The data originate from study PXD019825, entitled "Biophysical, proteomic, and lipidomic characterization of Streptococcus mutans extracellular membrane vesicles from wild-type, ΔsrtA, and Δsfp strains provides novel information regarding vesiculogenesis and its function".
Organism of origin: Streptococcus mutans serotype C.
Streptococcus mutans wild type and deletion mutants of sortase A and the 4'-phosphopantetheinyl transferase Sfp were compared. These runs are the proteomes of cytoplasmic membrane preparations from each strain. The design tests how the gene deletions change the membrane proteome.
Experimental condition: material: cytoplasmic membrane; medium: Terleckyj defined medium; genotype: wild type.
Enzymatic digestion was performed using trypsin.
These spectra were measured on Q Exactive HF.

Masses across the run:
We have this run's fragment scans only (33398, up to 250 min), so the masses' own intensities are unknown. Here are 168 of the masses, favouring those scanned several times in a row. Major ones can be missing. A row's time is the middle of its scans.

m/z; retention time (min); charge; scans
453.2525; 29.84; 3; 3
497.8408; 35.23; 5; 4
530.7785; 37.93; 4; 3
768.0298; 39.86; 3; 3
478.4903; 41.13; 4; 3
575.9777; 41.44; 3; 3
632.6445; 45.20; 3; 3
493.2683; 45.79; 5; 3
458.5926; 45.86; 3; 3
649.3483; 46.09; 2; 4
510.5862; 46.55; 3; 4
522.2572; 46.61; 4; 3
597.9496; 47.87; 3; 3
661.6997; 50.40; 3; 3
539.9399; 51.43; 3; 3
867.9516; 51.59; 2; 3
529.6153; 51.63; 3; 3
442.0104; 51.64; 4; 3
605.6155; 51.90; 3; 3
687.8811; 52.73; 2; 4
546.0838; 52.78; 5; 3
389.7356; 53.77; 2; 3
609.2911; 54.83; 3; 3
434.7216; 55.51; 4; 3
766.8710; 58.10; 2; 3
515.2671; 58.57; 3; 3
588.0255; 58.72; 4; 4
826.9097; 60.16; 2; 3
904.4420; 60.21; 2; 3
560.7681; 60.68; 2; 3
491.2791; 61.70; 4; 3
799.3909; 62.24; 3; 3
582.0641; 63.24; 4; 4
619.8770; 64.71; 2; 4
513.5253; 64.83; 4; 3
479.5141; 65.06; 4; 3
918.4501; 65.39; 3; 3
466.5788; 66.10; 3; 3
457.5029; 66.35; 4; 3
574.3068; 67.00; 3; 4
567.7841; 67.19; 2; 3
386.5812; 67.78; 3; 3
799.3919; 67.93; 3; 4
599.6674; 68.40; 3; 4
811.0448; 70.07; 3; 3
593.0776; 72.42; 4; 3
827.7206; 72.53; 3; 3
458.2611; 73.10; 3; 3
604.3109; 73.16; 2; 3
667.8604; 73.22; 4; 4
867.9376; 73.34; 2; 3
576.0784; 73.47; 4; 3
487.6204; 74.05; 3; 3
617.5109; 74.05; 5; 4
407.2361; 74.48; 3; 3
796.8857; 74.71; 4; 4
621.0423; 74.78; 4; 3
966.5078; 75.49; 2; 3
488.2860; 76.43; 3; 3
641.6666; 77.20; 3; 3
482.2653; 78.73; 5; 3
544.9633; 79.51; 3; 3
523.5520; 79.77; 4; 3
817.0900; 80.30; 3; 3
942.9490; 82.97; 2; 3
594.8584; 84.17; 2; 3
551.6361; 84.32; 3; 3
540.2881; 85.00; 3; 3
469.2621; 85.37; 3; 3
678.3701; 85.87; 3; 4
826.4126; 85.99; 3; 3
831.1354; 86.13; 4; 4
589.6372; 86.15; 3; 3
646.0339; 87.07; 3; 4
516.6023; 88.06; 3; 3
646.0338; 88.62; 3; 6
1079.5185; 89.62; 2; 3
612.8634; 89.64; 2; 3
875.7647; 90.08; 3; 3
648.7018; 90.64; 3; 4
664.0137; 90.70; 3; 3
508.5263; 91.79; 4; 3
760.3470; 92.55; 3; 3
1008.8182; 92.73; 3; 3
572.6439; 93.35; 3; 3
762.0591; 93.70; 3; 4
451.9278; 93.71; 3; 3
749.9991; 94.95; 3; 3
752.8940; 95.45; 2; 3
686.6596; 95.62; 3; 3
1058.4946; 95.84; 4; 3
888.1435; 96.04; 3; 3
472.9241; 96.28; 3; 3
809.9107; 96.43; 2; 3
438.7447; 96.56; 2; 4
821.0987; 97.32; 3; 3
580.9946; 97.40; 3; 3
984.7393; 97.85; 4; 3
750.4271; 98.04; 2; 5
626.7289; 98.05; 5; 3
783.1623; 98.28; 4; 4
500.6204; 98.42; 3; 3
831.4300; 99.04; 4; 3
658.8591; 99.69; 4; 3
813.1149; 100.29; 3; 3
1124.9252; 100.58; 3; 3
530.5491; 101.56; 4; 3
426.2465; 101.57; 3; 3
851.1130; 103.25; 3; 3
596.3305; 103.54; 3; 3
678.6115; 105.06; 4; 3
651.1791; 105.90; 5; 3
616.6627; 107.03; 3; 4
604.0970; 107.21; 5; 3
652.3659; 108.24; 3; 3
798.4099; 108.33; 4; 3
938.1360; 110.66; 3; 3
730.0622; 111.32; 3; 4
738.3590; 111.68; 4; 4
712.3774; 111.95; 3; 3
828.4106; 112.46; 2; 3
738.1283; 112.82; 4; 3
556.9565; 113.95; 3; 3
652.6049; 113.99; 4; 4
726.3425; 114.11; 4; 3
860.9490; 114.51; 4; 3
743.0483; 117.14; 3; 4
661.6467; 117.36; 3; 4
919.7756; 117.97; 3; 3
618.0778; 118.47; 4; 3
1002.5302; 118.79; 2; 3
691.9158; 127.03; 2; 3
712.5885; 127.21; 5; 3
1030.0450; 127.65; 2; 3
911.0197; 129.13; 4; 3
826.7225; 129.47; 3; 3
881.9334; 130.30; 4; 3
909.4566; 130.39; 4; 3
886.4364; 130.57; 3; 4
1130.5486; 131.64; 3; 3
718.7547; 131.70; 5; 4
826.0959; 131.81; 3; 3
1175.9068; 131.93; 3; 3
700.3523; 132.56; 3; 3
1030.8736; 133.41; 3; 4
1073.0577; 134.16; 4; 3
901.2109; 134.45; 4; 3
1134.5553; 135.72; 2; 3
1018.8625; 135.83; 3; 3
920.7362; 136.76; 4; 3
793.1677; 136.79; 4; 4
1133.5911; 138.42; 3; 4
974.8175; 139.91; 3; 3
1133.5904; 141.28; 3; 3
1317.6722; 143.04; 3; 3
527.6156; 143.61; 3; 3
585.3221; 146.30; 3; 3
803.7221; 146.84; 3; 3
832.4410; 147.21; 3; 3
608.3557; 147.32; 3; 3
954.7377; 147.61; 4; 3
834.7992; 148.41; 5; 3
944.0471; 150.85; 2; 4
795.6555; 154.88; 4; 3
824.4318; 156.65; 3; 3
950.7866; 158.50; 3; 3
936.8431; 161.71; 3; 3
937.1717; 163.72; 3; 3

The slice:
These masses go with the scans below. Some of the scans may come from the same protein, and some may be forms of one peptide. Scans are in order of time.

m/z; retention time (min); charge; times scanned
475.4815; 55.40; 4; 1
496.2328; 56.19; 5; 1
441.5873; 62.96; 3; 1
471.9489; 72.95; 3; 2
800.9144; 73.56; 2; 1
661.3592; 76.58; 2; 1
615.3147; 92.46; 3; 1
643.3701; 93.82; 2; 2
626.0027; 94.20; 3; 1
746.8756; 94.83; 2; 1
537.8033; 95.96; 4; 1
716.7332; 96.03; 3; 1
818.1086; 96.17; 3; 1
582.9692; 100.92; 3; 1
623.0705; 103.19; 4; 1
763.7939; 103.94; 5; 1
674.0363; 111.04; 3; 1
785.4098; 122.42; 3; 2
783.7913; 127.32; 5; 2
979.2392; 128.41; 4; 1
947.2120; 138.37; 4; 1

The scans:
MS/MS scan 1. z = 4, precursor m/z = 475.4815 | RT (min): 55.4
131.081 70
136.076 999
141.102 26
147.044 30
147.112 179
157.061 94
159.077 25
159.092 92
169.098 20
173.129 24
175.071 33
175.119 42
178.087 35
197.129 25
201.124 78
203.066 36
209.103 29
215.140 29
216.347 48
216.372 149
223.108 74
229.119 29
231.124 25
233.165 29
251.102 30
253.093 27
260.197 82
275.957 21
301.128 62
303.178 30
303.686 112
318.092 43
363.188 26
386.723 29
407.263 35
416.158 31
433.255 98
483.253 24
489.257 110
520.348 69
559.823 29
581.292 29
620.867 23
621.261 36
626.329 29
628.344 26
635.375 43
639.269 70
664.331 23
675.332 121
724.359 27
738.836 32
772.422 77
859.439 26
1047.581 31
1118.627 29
Proposed peptide: YSDDYHAFKHDLFLK
Confidence: 0.99
Annotated peaks:
136.08 → Y immonium
147.11 → y1
260.20 → y2
201.12 → internal-DL-CO
772.42 → y6
223.11 → a2
520.35 → y4
301.13 → internal-YH
318.09 → internal-SDD
635.38 → y5
203.07 → internal-SD
407.26 → y3
175.07 → internal-SD-CO
416.16 → internal-DYH
1047.58 → y8
251.10 → b2
229.12 → internal-DL
209.10 → internal-HA
386.72 → y6²⁺
559.82 → y9²⁺
1118.63 → y9
253.09 → internal-HD
628.34 → y10²⁺

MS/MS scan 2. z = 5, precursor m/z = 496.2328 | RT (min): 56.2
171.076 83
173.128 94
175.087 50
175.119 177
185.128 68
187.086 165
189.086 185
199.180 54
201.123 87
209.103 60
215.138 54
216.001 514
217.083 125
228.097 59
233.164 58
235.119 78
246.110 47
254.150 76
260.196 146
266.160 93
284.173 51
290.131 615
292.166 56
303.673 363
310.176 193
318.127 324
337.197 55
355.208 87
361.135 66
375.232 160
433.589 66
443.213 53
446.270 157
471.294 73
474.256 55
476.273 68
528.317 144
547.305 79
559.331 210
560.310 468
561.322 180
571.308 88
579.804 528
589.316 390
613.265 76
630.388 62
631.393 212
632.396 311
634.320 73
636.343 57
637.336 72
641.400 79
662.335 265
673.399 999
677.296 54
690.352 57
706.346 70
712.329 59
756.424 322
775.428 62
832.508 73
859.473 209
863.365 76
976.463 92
Proposed peptide: TSGDYNQFWQDRNYLPHAHK
Confidence: 0.90
Annotated peaks:
589.32 → y5
189.09 → b2
266.16 → y2-H2O
355.21 → y3
171.08 → b2-H2O
706.35 → y16³⁺
361.14 → b4
228.10 → b3-H2O
337.20 → y3-H2O
474.26 → y4-H2O
284.17 → y2
246.11 → b3
Likely also present: MWLNAVTR [z=2] - y1 175.12, b2 318.13, y3 375.23, y4 446.27, y5 560.31, y6 673.40, y7 859.47

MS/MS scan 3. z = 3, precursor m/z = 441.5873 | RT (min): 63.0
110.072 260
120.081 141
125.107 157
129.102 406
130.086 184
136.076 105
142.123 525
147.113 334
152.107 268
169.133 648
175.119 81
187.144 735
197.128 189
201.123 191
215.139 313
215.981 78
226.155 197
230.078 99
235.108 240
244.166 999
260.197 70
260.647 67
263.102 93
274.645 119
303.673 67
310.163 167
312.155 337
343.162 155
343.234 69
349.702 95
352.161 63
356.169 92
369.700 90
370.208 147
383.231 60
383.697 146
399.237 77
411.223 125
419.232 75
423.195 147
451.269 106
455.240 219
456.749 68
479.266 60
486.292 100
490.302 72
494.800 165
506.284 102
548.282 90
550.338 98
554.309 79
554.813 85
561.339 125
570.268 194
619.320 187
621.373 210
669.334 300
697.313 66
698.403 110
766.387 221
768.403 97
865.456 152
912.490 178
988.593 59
Proposed peptide: LTPVDVHAFVPK
Confidence: 0.99
Annotated peaks:
244.17 → y2
187.14 → a2
129.10 → y1-H2O
312.16 → internal-PVD
147.11 → y1
215.14 → b2
110.07 → H immonium
455.24 → internal-VHAF
226.16 → y2-H2O
197.13 → b2-H2O
619.32 → internal-PVDVHA
130.09 → y1-NH3
912.49 → y8
370.21 → y10³⁺
120.08 → F immonium
411.22 → internal-PVDV
561.34 → y5
698.40 → y6
506.28 → y9²⁺
349.70 → y6²⁺
356.17 → internal-HAF
548.28 → internal-PVDVH
554.81 → y10²⁺
399.24 → y7²⁺
490.30 → y4
343.23 → y3
456.75 → y8²⁺
352.16 → internal-DVH

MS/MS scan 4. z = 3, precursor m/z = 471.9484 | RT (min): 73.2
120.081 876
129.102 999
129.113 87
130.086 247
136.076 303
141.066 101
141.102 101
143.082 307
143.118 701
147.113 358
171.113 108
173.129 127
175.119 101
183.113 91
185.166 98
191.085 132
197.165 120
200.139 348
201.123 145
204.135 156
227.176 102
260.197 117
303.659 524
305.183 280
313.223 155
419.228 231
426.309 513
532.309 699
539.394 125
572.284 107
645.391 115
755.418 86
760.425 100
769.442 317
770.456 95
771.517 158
Proposed peptide: KAILIDDILNTGK
Confidence: 0.99
Annotated peaks:
129.10 → y1-H2O
532.31 → y5
426.31 → b4
147.11 → y1
200.14 → b2
769.44 → b7
305.18 → y3
130.09 → y1-NH3
419.23 → y4
204.14 → y2
313.22 → b3
539.39 → b5
645.39 → y6
227.18 → internal-IL
760.43 → y7
183.11 → b2-NH3

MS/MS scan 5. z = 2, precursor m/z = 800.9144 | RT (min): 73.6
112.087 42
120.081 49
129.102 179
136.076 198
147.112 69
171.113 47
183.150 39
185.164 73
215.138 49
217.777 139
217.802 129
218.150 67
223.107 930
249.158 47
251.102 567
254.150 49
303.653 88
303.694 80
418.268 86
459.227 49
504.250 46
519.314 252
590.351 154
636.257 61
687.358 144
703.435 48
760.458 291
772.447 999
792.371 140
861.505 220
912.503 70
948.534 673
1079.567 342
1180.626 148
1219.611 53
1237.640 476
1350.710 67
Proposed peptide: SYLGTMSTGLATTGIK
Confidence: 0.99
Annotated peaks:
223.11 → a2
948.53 → y10
251.10 → b2
1237.64 → y13
1079.57 → y11
760.46 → y8
519.31 → y5
861.51 → y9
136.08 → Y immonium
129.10 → y1-H2O
590.35 → y6
1180.63 → y12
418.27 → y4
147.11 → y1
703.44 → y7
171.11 → internal-LG
504.25 → b5-H2O

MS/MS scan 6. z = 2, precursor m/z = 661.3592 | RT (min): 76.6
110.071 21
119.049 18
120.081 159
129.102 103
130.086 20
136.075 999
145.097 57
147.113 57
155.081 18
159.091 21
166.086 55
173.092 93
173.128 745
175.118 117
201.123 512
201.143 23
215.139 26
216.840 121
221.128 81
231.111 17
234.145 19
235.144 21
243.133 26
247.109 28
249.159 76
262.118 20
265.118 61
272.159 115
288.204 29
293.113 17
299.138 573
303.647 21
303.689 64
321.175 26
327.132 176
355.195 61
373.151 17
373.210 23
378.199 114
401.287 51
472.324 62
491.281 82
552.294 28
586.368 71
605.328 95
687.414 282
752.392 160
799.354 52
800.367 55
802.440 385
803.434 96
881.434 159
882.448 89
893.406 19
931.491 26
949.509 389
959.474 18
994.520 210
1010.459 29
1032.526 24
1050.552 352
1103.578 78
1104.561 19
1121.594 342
Proposed peptide: SLATFDTNALIR
Confidence: 0.99
Annotated peaks:
173.13 → a2
201.12 → b2
949.51 → y8
802.44 → y7
1050.55 → y9
1121.59 → y10
687.41 → y6
120.08 → F immonium
175.12 → y1
272.16 → b3
173.09 → internal-AT
1103.58 → y10-H2O
586.37 → y5
472.32 → y4
355.20 → b4-H2O
145.10 → internal-AT-CO
401.29 → y3
288.20 → y2
552.29 → y10-H2O²⁺
931.49 → y8-H2O
373.21 → b4
1104.56 → y10-NH3
155.08 → internal-AT-H2O
Likely also present: YYIEFNLGSSK [z=2] - y1 147.11, y2 234.15, y3 321.18, b2 327.13, y4 378.20, y5 491.28, y6 605.33, y7 752.39, y8 881.43, y9 994.52

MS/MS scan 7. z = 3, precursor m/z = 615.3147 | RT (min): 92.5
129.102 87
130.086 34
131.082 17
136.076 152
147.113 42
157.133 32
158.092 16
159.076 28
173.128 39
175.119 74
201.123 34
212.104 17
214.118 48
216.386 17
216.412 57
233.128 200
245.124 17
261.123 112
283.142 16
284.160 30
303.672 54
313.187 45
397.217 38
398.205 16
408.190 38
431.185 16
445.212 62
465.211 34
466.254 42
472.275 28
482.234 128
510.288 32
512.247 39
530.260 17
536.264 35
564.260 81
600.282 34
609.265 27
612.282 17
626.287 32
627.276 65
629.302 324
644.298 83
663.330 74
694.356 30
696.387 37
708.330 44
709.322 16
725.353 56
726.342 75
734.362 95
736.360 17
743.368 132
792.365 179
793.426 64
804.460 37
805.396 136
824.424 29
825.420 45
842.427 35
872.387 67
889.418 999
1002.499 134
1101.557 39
Proposed peptide: ASANSVNVVIPYFGYSR
Confidence: 0.99
Annotated peaks:
889.42 → y7
629.30 → y5
233.13 → internal-PY-CO
792.37 → y6
136.08 → Y immonium
1002.50 → y8
743.37 → b8
482.23 → y4
261.12 → internal-PY
644.30 → b7
726.34 → b8-NH3
175.12 → y1
872.39 → y7-NH3
627.28 → b7-NH3
445.21 → y7²⁺
725.35 → b8-H2O
214.12 → internal-VN
313.19 → internal-VNV
512.25 → b6-H2O
1101.56 → y9
408.19 → y3-NH3
842.43 → b9
465.21 → y4-NH3
626.29 → b7-H2O
824.42 → b9-H2O
159.08 → b2
612.28 → y5-NH3
131.08 → a2
245.12 → y2-NH3
530.26 → b6
212.10 → b3-H2O
431.19 → b5
158.09 → y1-NH3

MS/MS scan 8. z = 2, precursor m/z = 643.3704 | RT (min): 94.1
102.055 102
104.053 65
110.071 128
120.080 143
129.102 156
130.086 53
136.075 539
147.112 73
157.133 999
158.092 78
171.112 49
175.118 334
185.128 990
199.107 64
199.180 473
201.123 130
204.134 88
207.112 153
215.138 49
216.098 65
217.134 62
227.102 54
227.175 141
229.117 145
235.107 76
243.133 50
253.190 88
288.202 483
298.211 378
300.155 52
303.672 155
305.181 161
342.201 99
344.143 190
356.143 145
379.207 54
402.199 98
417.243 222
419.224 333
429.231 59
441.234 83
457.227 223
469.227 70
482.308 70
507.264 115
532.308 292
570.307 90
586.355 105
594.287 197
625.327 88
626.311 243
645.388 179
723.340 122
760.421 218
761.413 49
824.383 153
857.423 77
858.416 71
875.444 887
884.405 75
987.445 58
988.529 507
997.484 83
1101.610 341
Relative to scan 4, the neutral mass is about 128.10 Da lighter. The peaks in common include scan 4's y1, y2, y3, y4, y5, y6 and y7. Shifted by that mass: that scan's b3 to 185.13 (b2 here), b4 to 298.21 (b3 here).
Proposed peptide: AILIDDILNTGK
Confidence: 0.99
Annotated peaks:
157.13 → a2
185.13 → b2
875.44 → y8
988.53 → y9
199.18 → internal-IL-CO
298.21 → b3
1101.61 → y10
419.22 → y4
532.31 → y5
457.23 → internal-LIDD
760.42 → y7
344.14 → internal-IDD
645.39 → y6
305.18 → y3
129.10 → y1-H2O
229.12 → internal-ID
227.18 → internal-IL
201.12 → internal-ID-CO
342.20 → internal-LID
402.20 → y4-NH3
204.13 → y2
147.11 → y1
858.42 → y8-NH3
216.10 → internal-NT
130.09 → y1-NH3
Likely also present: GNPTLEVEVYTESGAFGR [z=3] - y1 175.12, y3 379.21, y5 507.26, y7 723.34, y8 824.38, y9 987.45

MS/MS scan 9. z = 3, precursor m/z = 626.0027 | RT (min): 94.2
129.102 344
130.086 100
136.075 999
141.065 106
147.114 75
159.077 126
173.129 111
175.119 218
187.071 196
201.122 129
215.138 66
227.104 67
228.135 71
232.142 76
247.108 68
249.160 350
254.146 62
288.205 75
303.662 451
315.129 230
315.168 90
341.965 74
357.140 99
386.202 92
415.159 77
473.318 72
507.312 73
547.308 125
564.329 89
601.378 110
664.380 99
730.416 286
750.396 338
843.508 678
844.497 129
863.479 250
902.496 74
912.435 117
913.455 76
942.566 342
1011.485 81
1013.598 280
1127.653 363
Proposed peptide: ADQYASLNAVLEQLKGR
Confidence: 0.99
Annotated peaks:
136.08 → Y immonium
843.51 → y7
1127.65 → y10
942.57 → y8
730.42 → y6
1013.60 → y9
315.13 → b3
175.12 → y1
187.07 → b2
201.12 → internal-SL
159.08 → a2
173.13 → internal-SL-CO
601.38 → y5
664.38 → y12²⁺
386.20 → internal-ASLN
315.17 → internal-SLN
564.33 → y10²⁺
232.14 → y2
507.31 → y9²⁺
473.32 → y4
228.14 → internal-LN

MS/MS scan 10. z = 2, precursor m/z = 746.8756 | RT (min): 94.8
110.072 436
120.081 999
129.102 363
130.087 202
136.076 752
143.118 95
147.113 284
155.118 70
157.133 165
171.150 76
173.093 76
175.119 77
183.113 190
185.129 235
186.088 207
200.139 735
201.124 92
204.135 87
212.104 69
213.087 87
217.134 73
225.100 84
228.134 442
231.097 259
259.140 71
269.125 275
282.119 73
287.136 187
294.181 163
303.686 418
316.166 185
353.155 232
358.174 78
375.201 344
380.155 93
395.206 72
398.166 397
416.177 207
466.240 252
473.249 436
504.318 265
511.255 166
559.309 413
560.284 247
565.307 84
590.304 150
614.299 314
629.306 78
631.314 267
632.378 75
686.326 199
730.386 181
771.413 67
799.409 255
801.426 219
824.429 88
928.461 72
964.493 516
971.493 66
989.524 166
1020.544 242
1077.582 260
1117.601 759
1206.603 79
Proposed peptide: GGATEIYAVASHGLF
Confidence: 0.99
Annotated peaks:
120.08 → F immonium
136.08 → Y immonium
964.49 → y9
473.25 → y4
110.07 → H immonium
398.17 → b5-H2O
269.13 → b4-H2O
631.31 → y6
1077.58 → y10
560.28 → y5
353.16 → internal-ASHG
801.43 → y8
186.09 → b3
416.18 → b5
287.14 → b4
730.39 → y7
511.26 → b6-H2O
1206.60 → y11
282.12 → internal-SHG
395.21 → internal-VASH
259.14 → a4

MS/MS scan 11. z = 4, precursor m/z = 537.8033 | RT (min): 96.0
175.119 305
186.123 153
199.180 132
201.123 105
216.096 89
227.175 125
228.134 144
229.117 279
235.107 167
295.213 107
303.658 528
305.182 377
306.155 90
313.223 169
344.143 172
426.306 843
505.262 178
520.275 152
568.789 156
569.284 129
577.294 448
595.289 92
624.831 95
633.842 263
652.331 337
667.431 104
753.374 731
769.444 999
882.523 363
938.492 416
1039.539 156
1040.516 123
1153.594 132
Against scan 4, this peptide measures about 734.36 Da heavier. The peaks in common include that scan's b3, b4 and b7. Moved by the same mass: scan 4's y2 to 938.49 (y9 here), y3 to 1039.54 (y10 here), y4 to 1153.59 (y11 here).
Proposed peptide: KAILIDDILNTGKTFAESAK
Confidence: 0.99
Annotated peaks:
769.44 → b7
426.31 → b4
753.37 → y7
577.29 → y11²⁺
938.49 → y9
305.18 → y3
882.52 → b8
652.33 → y6
229.12 → internal-ID
633.84 → y12²⁺
505.26 → y5
344.14 → internal-IDD
313.22 → b3
1039.54 → y10
568.79 → y11-NH3²⁺
186.12 → internal-GK
520.28 → y10²⁺
228.13 → internal-LN
199.18 → internal-IL-CO
1153.59 → y11
227.18 → internal-IL
295.21 → b3-H2O
201.12 → y2-NH3
624.83 → y12-H2O²⁺
216.10 → internal-NT

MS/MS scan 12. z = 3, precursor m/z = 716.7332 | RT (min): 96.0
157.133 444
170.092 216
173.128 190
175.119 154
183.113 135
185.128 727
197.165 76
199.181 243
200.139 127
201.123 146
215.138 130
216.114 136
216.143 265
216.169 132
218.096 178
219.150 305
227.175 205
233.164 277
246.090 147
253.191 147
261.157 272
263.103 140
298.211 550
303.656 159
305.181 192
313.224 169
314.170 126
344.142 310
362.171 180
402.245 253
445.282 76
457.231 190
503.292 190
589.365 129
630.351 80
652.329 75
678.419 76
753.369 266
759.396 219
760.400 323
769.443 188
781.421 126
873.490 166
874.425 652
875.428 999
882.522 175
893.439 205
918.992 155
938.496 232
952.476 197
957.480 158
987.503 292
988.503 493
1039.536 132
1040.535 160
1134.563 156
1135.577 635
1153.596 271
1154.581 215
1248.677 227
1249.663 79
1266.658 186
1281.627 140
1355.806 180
Same neutral mass as scan 11, in a different charge state and at about the same time. The peaks in common include that scan's b7, b8, y3, y6, y7, y9, y10 and y11.
Proposed peptide: KAILIDDILNTGKTFAESAK
Confidence: 0.99
Annotated peaks:
1135.58 → y11-H2O
298.21 → internal-AIL
344.14 → internal-IDD
1153.60 → y11
753.37 → y7
938.50 → y9
1248.68 → y12-H2O
305.18 → y3
457.23 → internal-LIDD
769.44 → b7
1266.66 → y12
882.52 → b8
313.22 → b3
1040.54 → y10 isotope
201.12 → y2-NH3
183.11 → b2-NH3
1039.54 → y10
200.14 → b2
1249.66 → y12-NH3
652.33 → y6

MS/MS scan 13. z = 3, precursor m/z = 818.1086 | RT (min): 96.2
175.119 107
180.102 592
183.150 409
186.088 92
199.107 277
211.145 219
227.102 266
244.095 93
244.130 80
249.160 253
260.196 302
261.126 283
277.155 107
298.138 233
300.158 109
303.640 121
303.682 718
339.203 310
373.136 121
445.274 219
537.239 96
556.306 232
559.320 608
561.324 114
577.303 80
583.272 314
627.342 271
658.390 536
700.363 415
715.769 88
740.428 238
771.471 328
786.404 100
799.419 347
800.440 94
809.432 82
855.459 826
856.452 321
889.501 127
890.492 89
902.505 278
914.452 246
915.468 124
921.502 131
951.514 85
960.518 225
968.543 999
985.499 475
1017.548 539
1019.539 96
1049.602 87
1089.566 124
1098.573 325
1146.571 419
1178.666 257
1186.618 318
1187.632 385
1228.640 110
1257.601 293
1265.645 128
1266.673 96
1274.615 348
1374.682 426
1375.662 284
Proposed peptide: KANEIAIDLPIQEDMLVNGQIK
Confidence: 0.99
Annotated peaks:
968.54 → b9
855.46 → b8
559.32 → y5
1017.55 → y9
658.39 → y6
1146.57 → y10
799.42 → y14²⁺
771.47 → y7
583.27 → internal-PIQED
339.20 → internal-PIQ
260.20 → y2
1257.60 → y11-NH3
902.51 → y8
627.34 → b6
1178.67 → b11
740.43 → b7
556.31 → b5
445.27 → y4
373.14 → internal-QED
951.51 → b9-NH3

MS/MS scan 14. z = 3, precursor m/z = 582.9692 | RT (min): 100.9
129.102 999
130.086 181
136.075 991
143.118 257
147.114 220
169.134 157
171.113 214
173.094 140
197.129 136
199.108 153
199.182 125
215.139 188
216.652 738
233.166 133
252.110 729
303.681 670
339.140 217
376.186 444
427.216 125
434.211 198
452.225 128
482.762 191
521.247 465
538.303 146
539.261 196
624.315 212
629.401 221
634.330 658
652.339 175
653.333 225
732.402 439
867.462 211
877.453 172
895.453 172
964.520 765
Proposed peptide: NHSISLMPTIDFLMK
Confidence: 0.99
Annotated peaks:
129.10 → y1-H2O
964.52 → y8
252.11 → b2
634.33 → b6-H2O
521.25 → b5-H2O
376.19 → internal-IDF
653.33 → y5
147.11 → y1
339.14 → b3
171.11 → internal-PT-CO
867.46 → y7
434.21 → b4-H2O
539.26 → b5
482.76 → y8²⁺
215.14 → internal-TI
130.09 → y1-NH3
652.34 → b6
199.11 → internal-PT
538.30 → y4
197.13 → internal-TI-H2O
452.23 → b4
427.22 → internal-PTID

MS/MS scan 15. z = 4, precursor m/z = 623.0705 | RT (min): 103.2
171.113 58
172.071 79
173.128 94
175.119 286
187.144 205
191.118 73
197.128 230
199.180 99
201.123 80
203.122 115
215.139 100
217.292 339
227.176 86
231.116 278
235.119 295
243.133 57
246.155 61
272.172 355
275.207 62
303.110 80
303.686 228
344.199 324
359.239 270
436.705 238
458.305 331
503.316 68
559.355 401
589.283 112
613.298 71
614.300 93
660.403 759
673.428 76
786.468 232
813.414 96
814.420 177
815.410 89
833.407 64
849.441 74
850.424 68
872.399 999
Proposed peptide: NGMTLIDKLVSQGFLPADNHYR
Confidence: 0.60
Annotated peaks:
872.40 → y7
175.12 → y1
436.71 → y7²⁺
589.28 → y4
303.11 → b3
172.07 → b2
613.30 → b6-NH3
Likely also present: SKPHVNIGTIGHVDHGKTTLTAAITTVLAR [z=5] - y2 246.16, y3 359.24, y4 458.31, y5 559.36, y6 660.40

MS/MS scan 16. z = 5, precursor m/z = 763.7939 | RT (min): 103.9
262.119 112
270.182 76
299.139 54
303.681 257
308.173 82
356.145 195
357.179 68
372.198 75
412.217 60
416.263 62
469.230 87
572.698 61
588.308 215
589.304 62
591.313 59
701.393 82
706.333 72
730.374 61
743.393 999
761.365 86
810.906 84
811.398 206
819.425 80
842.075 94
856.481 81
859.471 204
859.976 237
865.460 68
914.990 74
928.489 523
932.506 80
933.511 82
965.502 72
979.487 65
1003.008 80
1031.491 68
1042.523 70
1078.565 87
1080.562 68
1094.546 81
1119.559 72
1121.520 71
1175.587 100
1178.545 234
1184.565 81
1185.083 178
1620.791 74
Proposed peptide: AHVVYTHGLQDWNVKPNQVYYIFNALPEEIQK as its M+1 isotope
Confidence: 0.50
Annotated peaks:
743.39 → y6
356.15 → internal-PEE
1175.59 → b20²⁺
469.23 → internal-LPEE
761.37 → b13²⁺
810.91 → b14²⁺
308.17 → b3
856.48 → y7
372.20 → y6²⁺
1620.79 → b14
357.18 → internal-LQD

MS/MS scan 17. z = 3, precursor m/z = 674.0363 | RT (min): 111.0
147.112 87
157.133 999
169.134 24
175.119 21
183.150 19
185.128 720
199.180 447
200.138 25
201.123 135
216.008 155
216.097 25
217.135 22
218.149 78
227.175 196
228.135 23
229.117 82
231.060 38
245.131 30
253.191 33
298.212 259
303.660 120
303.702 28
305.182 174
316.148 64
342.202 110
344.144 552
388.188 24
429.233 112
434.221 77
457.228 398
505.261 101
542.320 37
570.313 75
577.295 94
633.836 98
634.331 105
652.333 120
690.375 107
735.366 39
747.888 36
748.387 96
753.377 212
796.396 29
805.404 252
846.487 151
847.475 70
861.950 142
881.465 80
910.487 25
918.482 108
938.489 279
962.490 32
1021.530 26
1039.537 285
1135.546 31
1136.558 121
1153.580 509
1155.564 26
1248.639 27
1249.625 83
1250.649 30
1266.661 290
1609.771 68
Relative to scan 12, the neutral mass is about 128.09 Da lighter. Shared peaks include that scan's y3, y6, y7, y9, y10, y11 and y12. Moved by the same mass: scan 12's b3 to 185.13 (b2 here).
Proposed peptide: AILIDDILNTGKTFAESAK
Confidence: 0.99
Annotated peaks:
157.13 → a2
185.13 → b2
344.14 → internal-IDD
1153.58 → y11
199.18 → internal-IL-CO
457.23 → internal-LIDD
1266.66 → y12
1039.54 → y10
938.49 → y9
298.21 → b3
805.40 → y15²⁺
753.38 → y7
227.18 → internal-IL
305.18 → y3
861.95 → y16²⁺
201.12 → y2-NH3
1136.56 → y11-NH3
652.33 → y6
342.20 → internal-LID
918.48 → y17²⁺
690.38 → y13²⁺
505.26 → y5
633.84 → y12²⁺
577.30 → y11²⁺
147.11 → y1
1249.63 → y12-NH3
229.12 → internal-ID
881.47 → y8
218.15 → y2
434.22 → y4
735.37 → y7-H2O
231.06 → internal-DD
747.89 → y14²⁺
796.40 → y15-H2O²⁺
1248.64 → y12-H2O
1021.53 → y10-H2O
200.14 → y2-H2O
216.10 → internal-NT
228.14 → internal-LN

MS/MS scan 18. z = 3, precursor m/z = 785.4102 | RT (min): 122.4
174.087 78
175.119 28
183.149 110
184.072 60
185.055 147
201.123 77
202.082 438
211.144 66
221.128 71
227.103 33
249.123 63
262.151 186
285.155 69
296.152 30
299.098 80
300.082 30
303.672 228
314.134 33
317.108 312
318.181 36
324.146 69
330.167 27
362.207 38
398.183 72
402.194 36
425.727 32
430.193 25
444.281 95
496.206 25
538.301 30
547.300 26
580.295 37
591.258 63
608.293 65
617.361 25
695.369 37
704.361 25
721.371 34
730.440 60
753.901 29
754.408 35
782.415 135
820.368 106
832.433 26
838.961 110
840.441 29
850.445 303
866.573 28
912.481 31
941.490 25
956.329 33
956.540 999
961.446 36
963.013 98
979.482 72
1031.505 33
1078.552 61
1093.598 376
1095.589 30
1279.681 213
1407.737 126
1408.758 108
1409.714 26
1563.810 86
Proposed peptide: NSDITFLGVQWHPELLLESR
Confidence: 0.99
Annotated peaks:
956.54 → y8
202.08 → b2
1093.60 → y9
317.11 → b3
1279.68 → y10
262.15 → y2
185.06 → b2-NH3
782.42 → y13²⁺
1407.74 → y11
838.96 → y14²⁺
963.01 → y16²⁺
1563.81 → y13
299.10 → b3-H2O
174.09 → a2
221.13 → internal-TF-CO
285.16 → internal-GVQ
324.15 → internal-WH
249.12 → internal-TF
184.07 → b2-H2O
730.44 → y6
362.21 → internal-ITF
695.37 → y11-H2O²⁺
318.18 → internal-FLG
402.19 → a4
754.41 → y12²⁺ isotope
227.10 → internal-PE
912.48 → y15²⁺
296.15 → internal-WH-CO
538.30 → y9-H2O²⁺
300.08 → b3-NH3
753.90 → y12²⁺
175.12 → y1
330.17 → internal-DIT
547.30 → y9²⁺
430.19 → b4
617.36 → y5

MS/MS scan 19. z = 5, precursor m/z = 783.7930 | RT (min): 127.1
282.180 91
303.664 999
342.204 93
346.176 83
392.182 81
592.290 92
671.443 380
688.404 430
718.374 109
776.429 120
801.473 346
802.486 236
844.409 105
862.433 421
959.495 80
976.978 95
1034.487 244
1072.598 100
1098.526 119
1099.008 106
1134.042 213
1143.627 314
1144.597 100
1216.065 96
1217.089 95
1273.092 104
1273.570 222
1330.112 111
Proposed peptide: SLAQYLDAPIAIIDYAQDDDSSREEGYIIGEVAGKK as its M+1 isotope
Confidence: 0.90
Annotated peaks:
688.40 → y7
862.43 → b8
801.47 → y8
1034.49 → y19²⁺
1134.04 → y21²⁺
1098.53 → y20²⁺
844.41 → b8-H2O
1273.09 → y23²⁺
976.98 → y18²⁺
342.20 → internal-IID
282.18 → internal-API
392.18 → internal-YLD
959.50 → b9

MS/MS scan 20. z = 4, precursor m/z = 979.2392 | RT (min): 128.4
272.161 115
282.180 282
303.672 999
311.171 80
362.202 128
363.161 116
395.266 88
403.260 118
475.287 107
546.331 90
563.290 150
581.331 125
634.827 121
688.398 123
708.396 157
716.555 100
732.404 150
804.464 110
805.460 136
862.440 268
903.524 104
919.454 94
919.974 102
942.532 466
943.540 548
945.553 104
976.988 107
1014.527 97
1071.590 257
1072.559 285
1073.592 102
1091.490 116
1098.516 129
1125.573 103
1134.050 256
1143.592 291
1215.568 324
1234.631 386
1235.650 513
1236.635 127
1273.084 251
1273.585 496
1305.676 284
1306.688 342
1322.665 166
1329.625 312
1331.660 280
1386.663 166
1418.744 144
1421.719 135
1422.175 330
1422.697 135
Proposed peptide: SLAQYLDAPIAIIDYAQDDDSSREEGYIIGEVAGKK
Confidence: 0.90
Annotated peaks:
1273.59 → y23²⁺ isotope
1215.57 → y22²⁺
1329.63 → y24²⁺
1143.59 → b11
1072.56 → b10
282.18 → internal-API
862.44 → b8
1134.05 → y21²⁺
1273.08 → y23²⁺
563.29 → b5
1421.72 → y26²⁺
1098.52 → y20²⁺
688.40 → y7
403.26 → y4
272.16 → b3
976.99 → y18²⁺
1125.57 → b11-H2O
919.45 → y17²⁺
395.27 → internal-PIAI

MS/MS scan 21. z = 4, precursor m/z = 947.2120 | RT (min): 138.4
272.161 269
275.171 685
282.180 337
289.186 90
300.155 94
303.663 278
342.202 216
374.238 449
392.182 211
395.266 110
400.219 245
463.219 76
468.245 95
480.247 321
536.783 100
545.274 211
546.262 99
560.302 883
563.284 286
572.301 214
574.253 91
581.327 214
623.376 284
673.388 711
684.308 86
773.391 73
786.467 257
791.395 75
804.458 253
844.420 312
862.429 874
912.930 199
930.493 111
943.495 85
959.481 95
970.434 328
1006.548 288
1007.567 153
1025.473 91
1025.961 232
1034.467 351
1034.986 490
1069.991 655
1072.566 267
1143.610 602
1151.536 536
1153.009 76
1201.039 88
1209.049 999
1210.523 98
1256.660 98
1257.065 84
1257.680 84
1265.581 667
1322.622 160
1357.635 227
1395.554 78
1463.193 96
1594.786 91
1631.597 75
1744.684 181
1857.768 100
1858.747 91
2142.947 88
Compared with scan 20, the neutral mass is about 128.11 Da lighter. Shared peaks include scan 20's b3, b5, b8, b10 and b11. Moved by the same mass, divided by the ion's charge: scan 20's y7 to 560.30 (y6 here), y18²⁺ to 912.93 (y17²⁺ here), y20²⁺ to 1034.47 (y19²⁺ here), y21²⁺ to 1069.99 (y20²⁺ here), y22²⁺ to 1151.54 (y21²⁺ here).
Proposed peptide: SLAQYLDAPIAIIDYAQDDDSSREEGYIIGEVAGK
Confidence: 0.99
Annotated peaks:
1209.05 → y22²⁺
560.30 → y6
862.43 → b8
673.39 → y7
275.17 → y3
1265.58 → y23²⁺
1069.99 → y20²⁺
1143.61 → b11
1151.54 → y21²⁺
374.24 → y4
1034.47 → y19²⁺
282.18 → internal-API
970.43 → y18²⁺
844.42 → b8-H2O
1006.55 → y10
563.28 → b5
623.38 → internal-PIAIID
272.16 → b3
1072.57 → b10
786.47 → y8
400.22 → b4
1025.96 → y19-NH3²⁺
1357.64 → y25²⁺
342.20 → internal-IID
392.18 → internal-YLD
545.27 → b5-H2O
912.93 → y17²⁺
395.27 → internal-PIAI
546.26 → b5-NH3
959.48 → b9
300.16 → internal-LDA
1025.47 → y19-H2O²⁺
1594.79 → y15
1257.07 → y23-NH3²⁺
463.22 → internal-YLDA
791.40 → b7
773.39 → b7-H2O

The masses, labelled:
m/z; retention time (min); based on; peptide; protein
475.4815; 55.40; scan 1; YSDDYHAFKHDLFLK; pepX
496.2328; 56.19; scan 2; TSGDYNQFWQDRNYLPHAHK; pepX
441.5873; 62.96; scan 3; LTPVDVHAFVPK; tsaB
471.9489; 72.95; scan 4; KAILIDDILNTGK; prs2
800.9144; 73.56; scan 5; SYLGTMSTGLATTGIK; pepX
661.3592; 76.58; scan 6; SLATFDTNALIR; pepX
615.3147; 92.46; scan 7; ASANSVNVVIPYFGYSR; prs2
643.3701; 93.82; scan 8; AILIDDILNTGK; prs2
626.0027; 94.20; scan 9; ADQYASLNAVLEQLKGR; tsaB
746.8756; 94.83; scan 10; GGATEIYAVASHGLF; prs2
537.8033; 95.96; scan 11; KAILIDDILNTGKTFAESAK; prs2
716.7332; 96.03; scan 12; KAILIDDILNTGKTFAESAK; prs2
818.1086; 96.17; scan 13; KANEIAIDLPIQEDMLVNGQIK; pepX
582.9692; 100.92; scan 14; NHSISLMPTIDFLMK; tsaB
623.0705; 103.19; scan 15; NGMTLIDKLVSQGFLPADNHYR (uncertain); pepX, if the peptide is right
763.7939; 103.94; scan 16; AHVVYTHGLQDWNVKPNQVYYIFNALPEEIQK as its M+1 isotope (uncertain); pepX, if the peptide is right
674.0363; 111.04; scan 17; AILIDDILNTGKTFAESAK; prs2
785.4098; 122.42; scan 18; NSDITFLGVQWHPELLLESR; Gamma-glutamyl-gamma-aminobutyrate hydrolase family protein (A0AAX1K3U5)
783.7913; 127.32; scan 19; SLAQYLDAPIAIIDYAQDDDSSREEGYIIGEVAGKK as its M+1 isotope; prs2
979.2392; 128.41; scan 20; SLAQYLDAPIAIIDYAQDDDSSREEGYIIGEVAGKK; prs2
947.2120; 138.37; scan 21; SLAQYLDAPIAIIDYAQDDDSSREEGYIIGEVAGK; prs2

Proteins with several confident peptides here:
- Scans 1, 2, 5, 6 and 13: 5 peptides of Xaa-Pro dipeptidyl-peptidase (pepX, Q8DVS2). These scans cover residues 159-170, 349-364, 437-456 and 580-616 of its 758 residues. Scans 15 and 16 may belong here too.
- Scans 3, 9 and 14: 3 peptides of tRNA (Adenosine(37)-N6)-threonylcarbamoyltransferase complex dimerization subunit type 1 TsaB (tsaB, A0AAX1K0E1). These scans cover residues 34-48, 133-149 and 191-202 of its 228 residues.
- Scans 4, 7, 8, 10, 11, 12, 17, 19, 20 and 21: 8 peptides of Putative ribose-phosphate pyrophosphokinase 2 (prs2, Q8DU94). These scans cover residues 86-102, 186-240 and 245-259 of its 326 residues.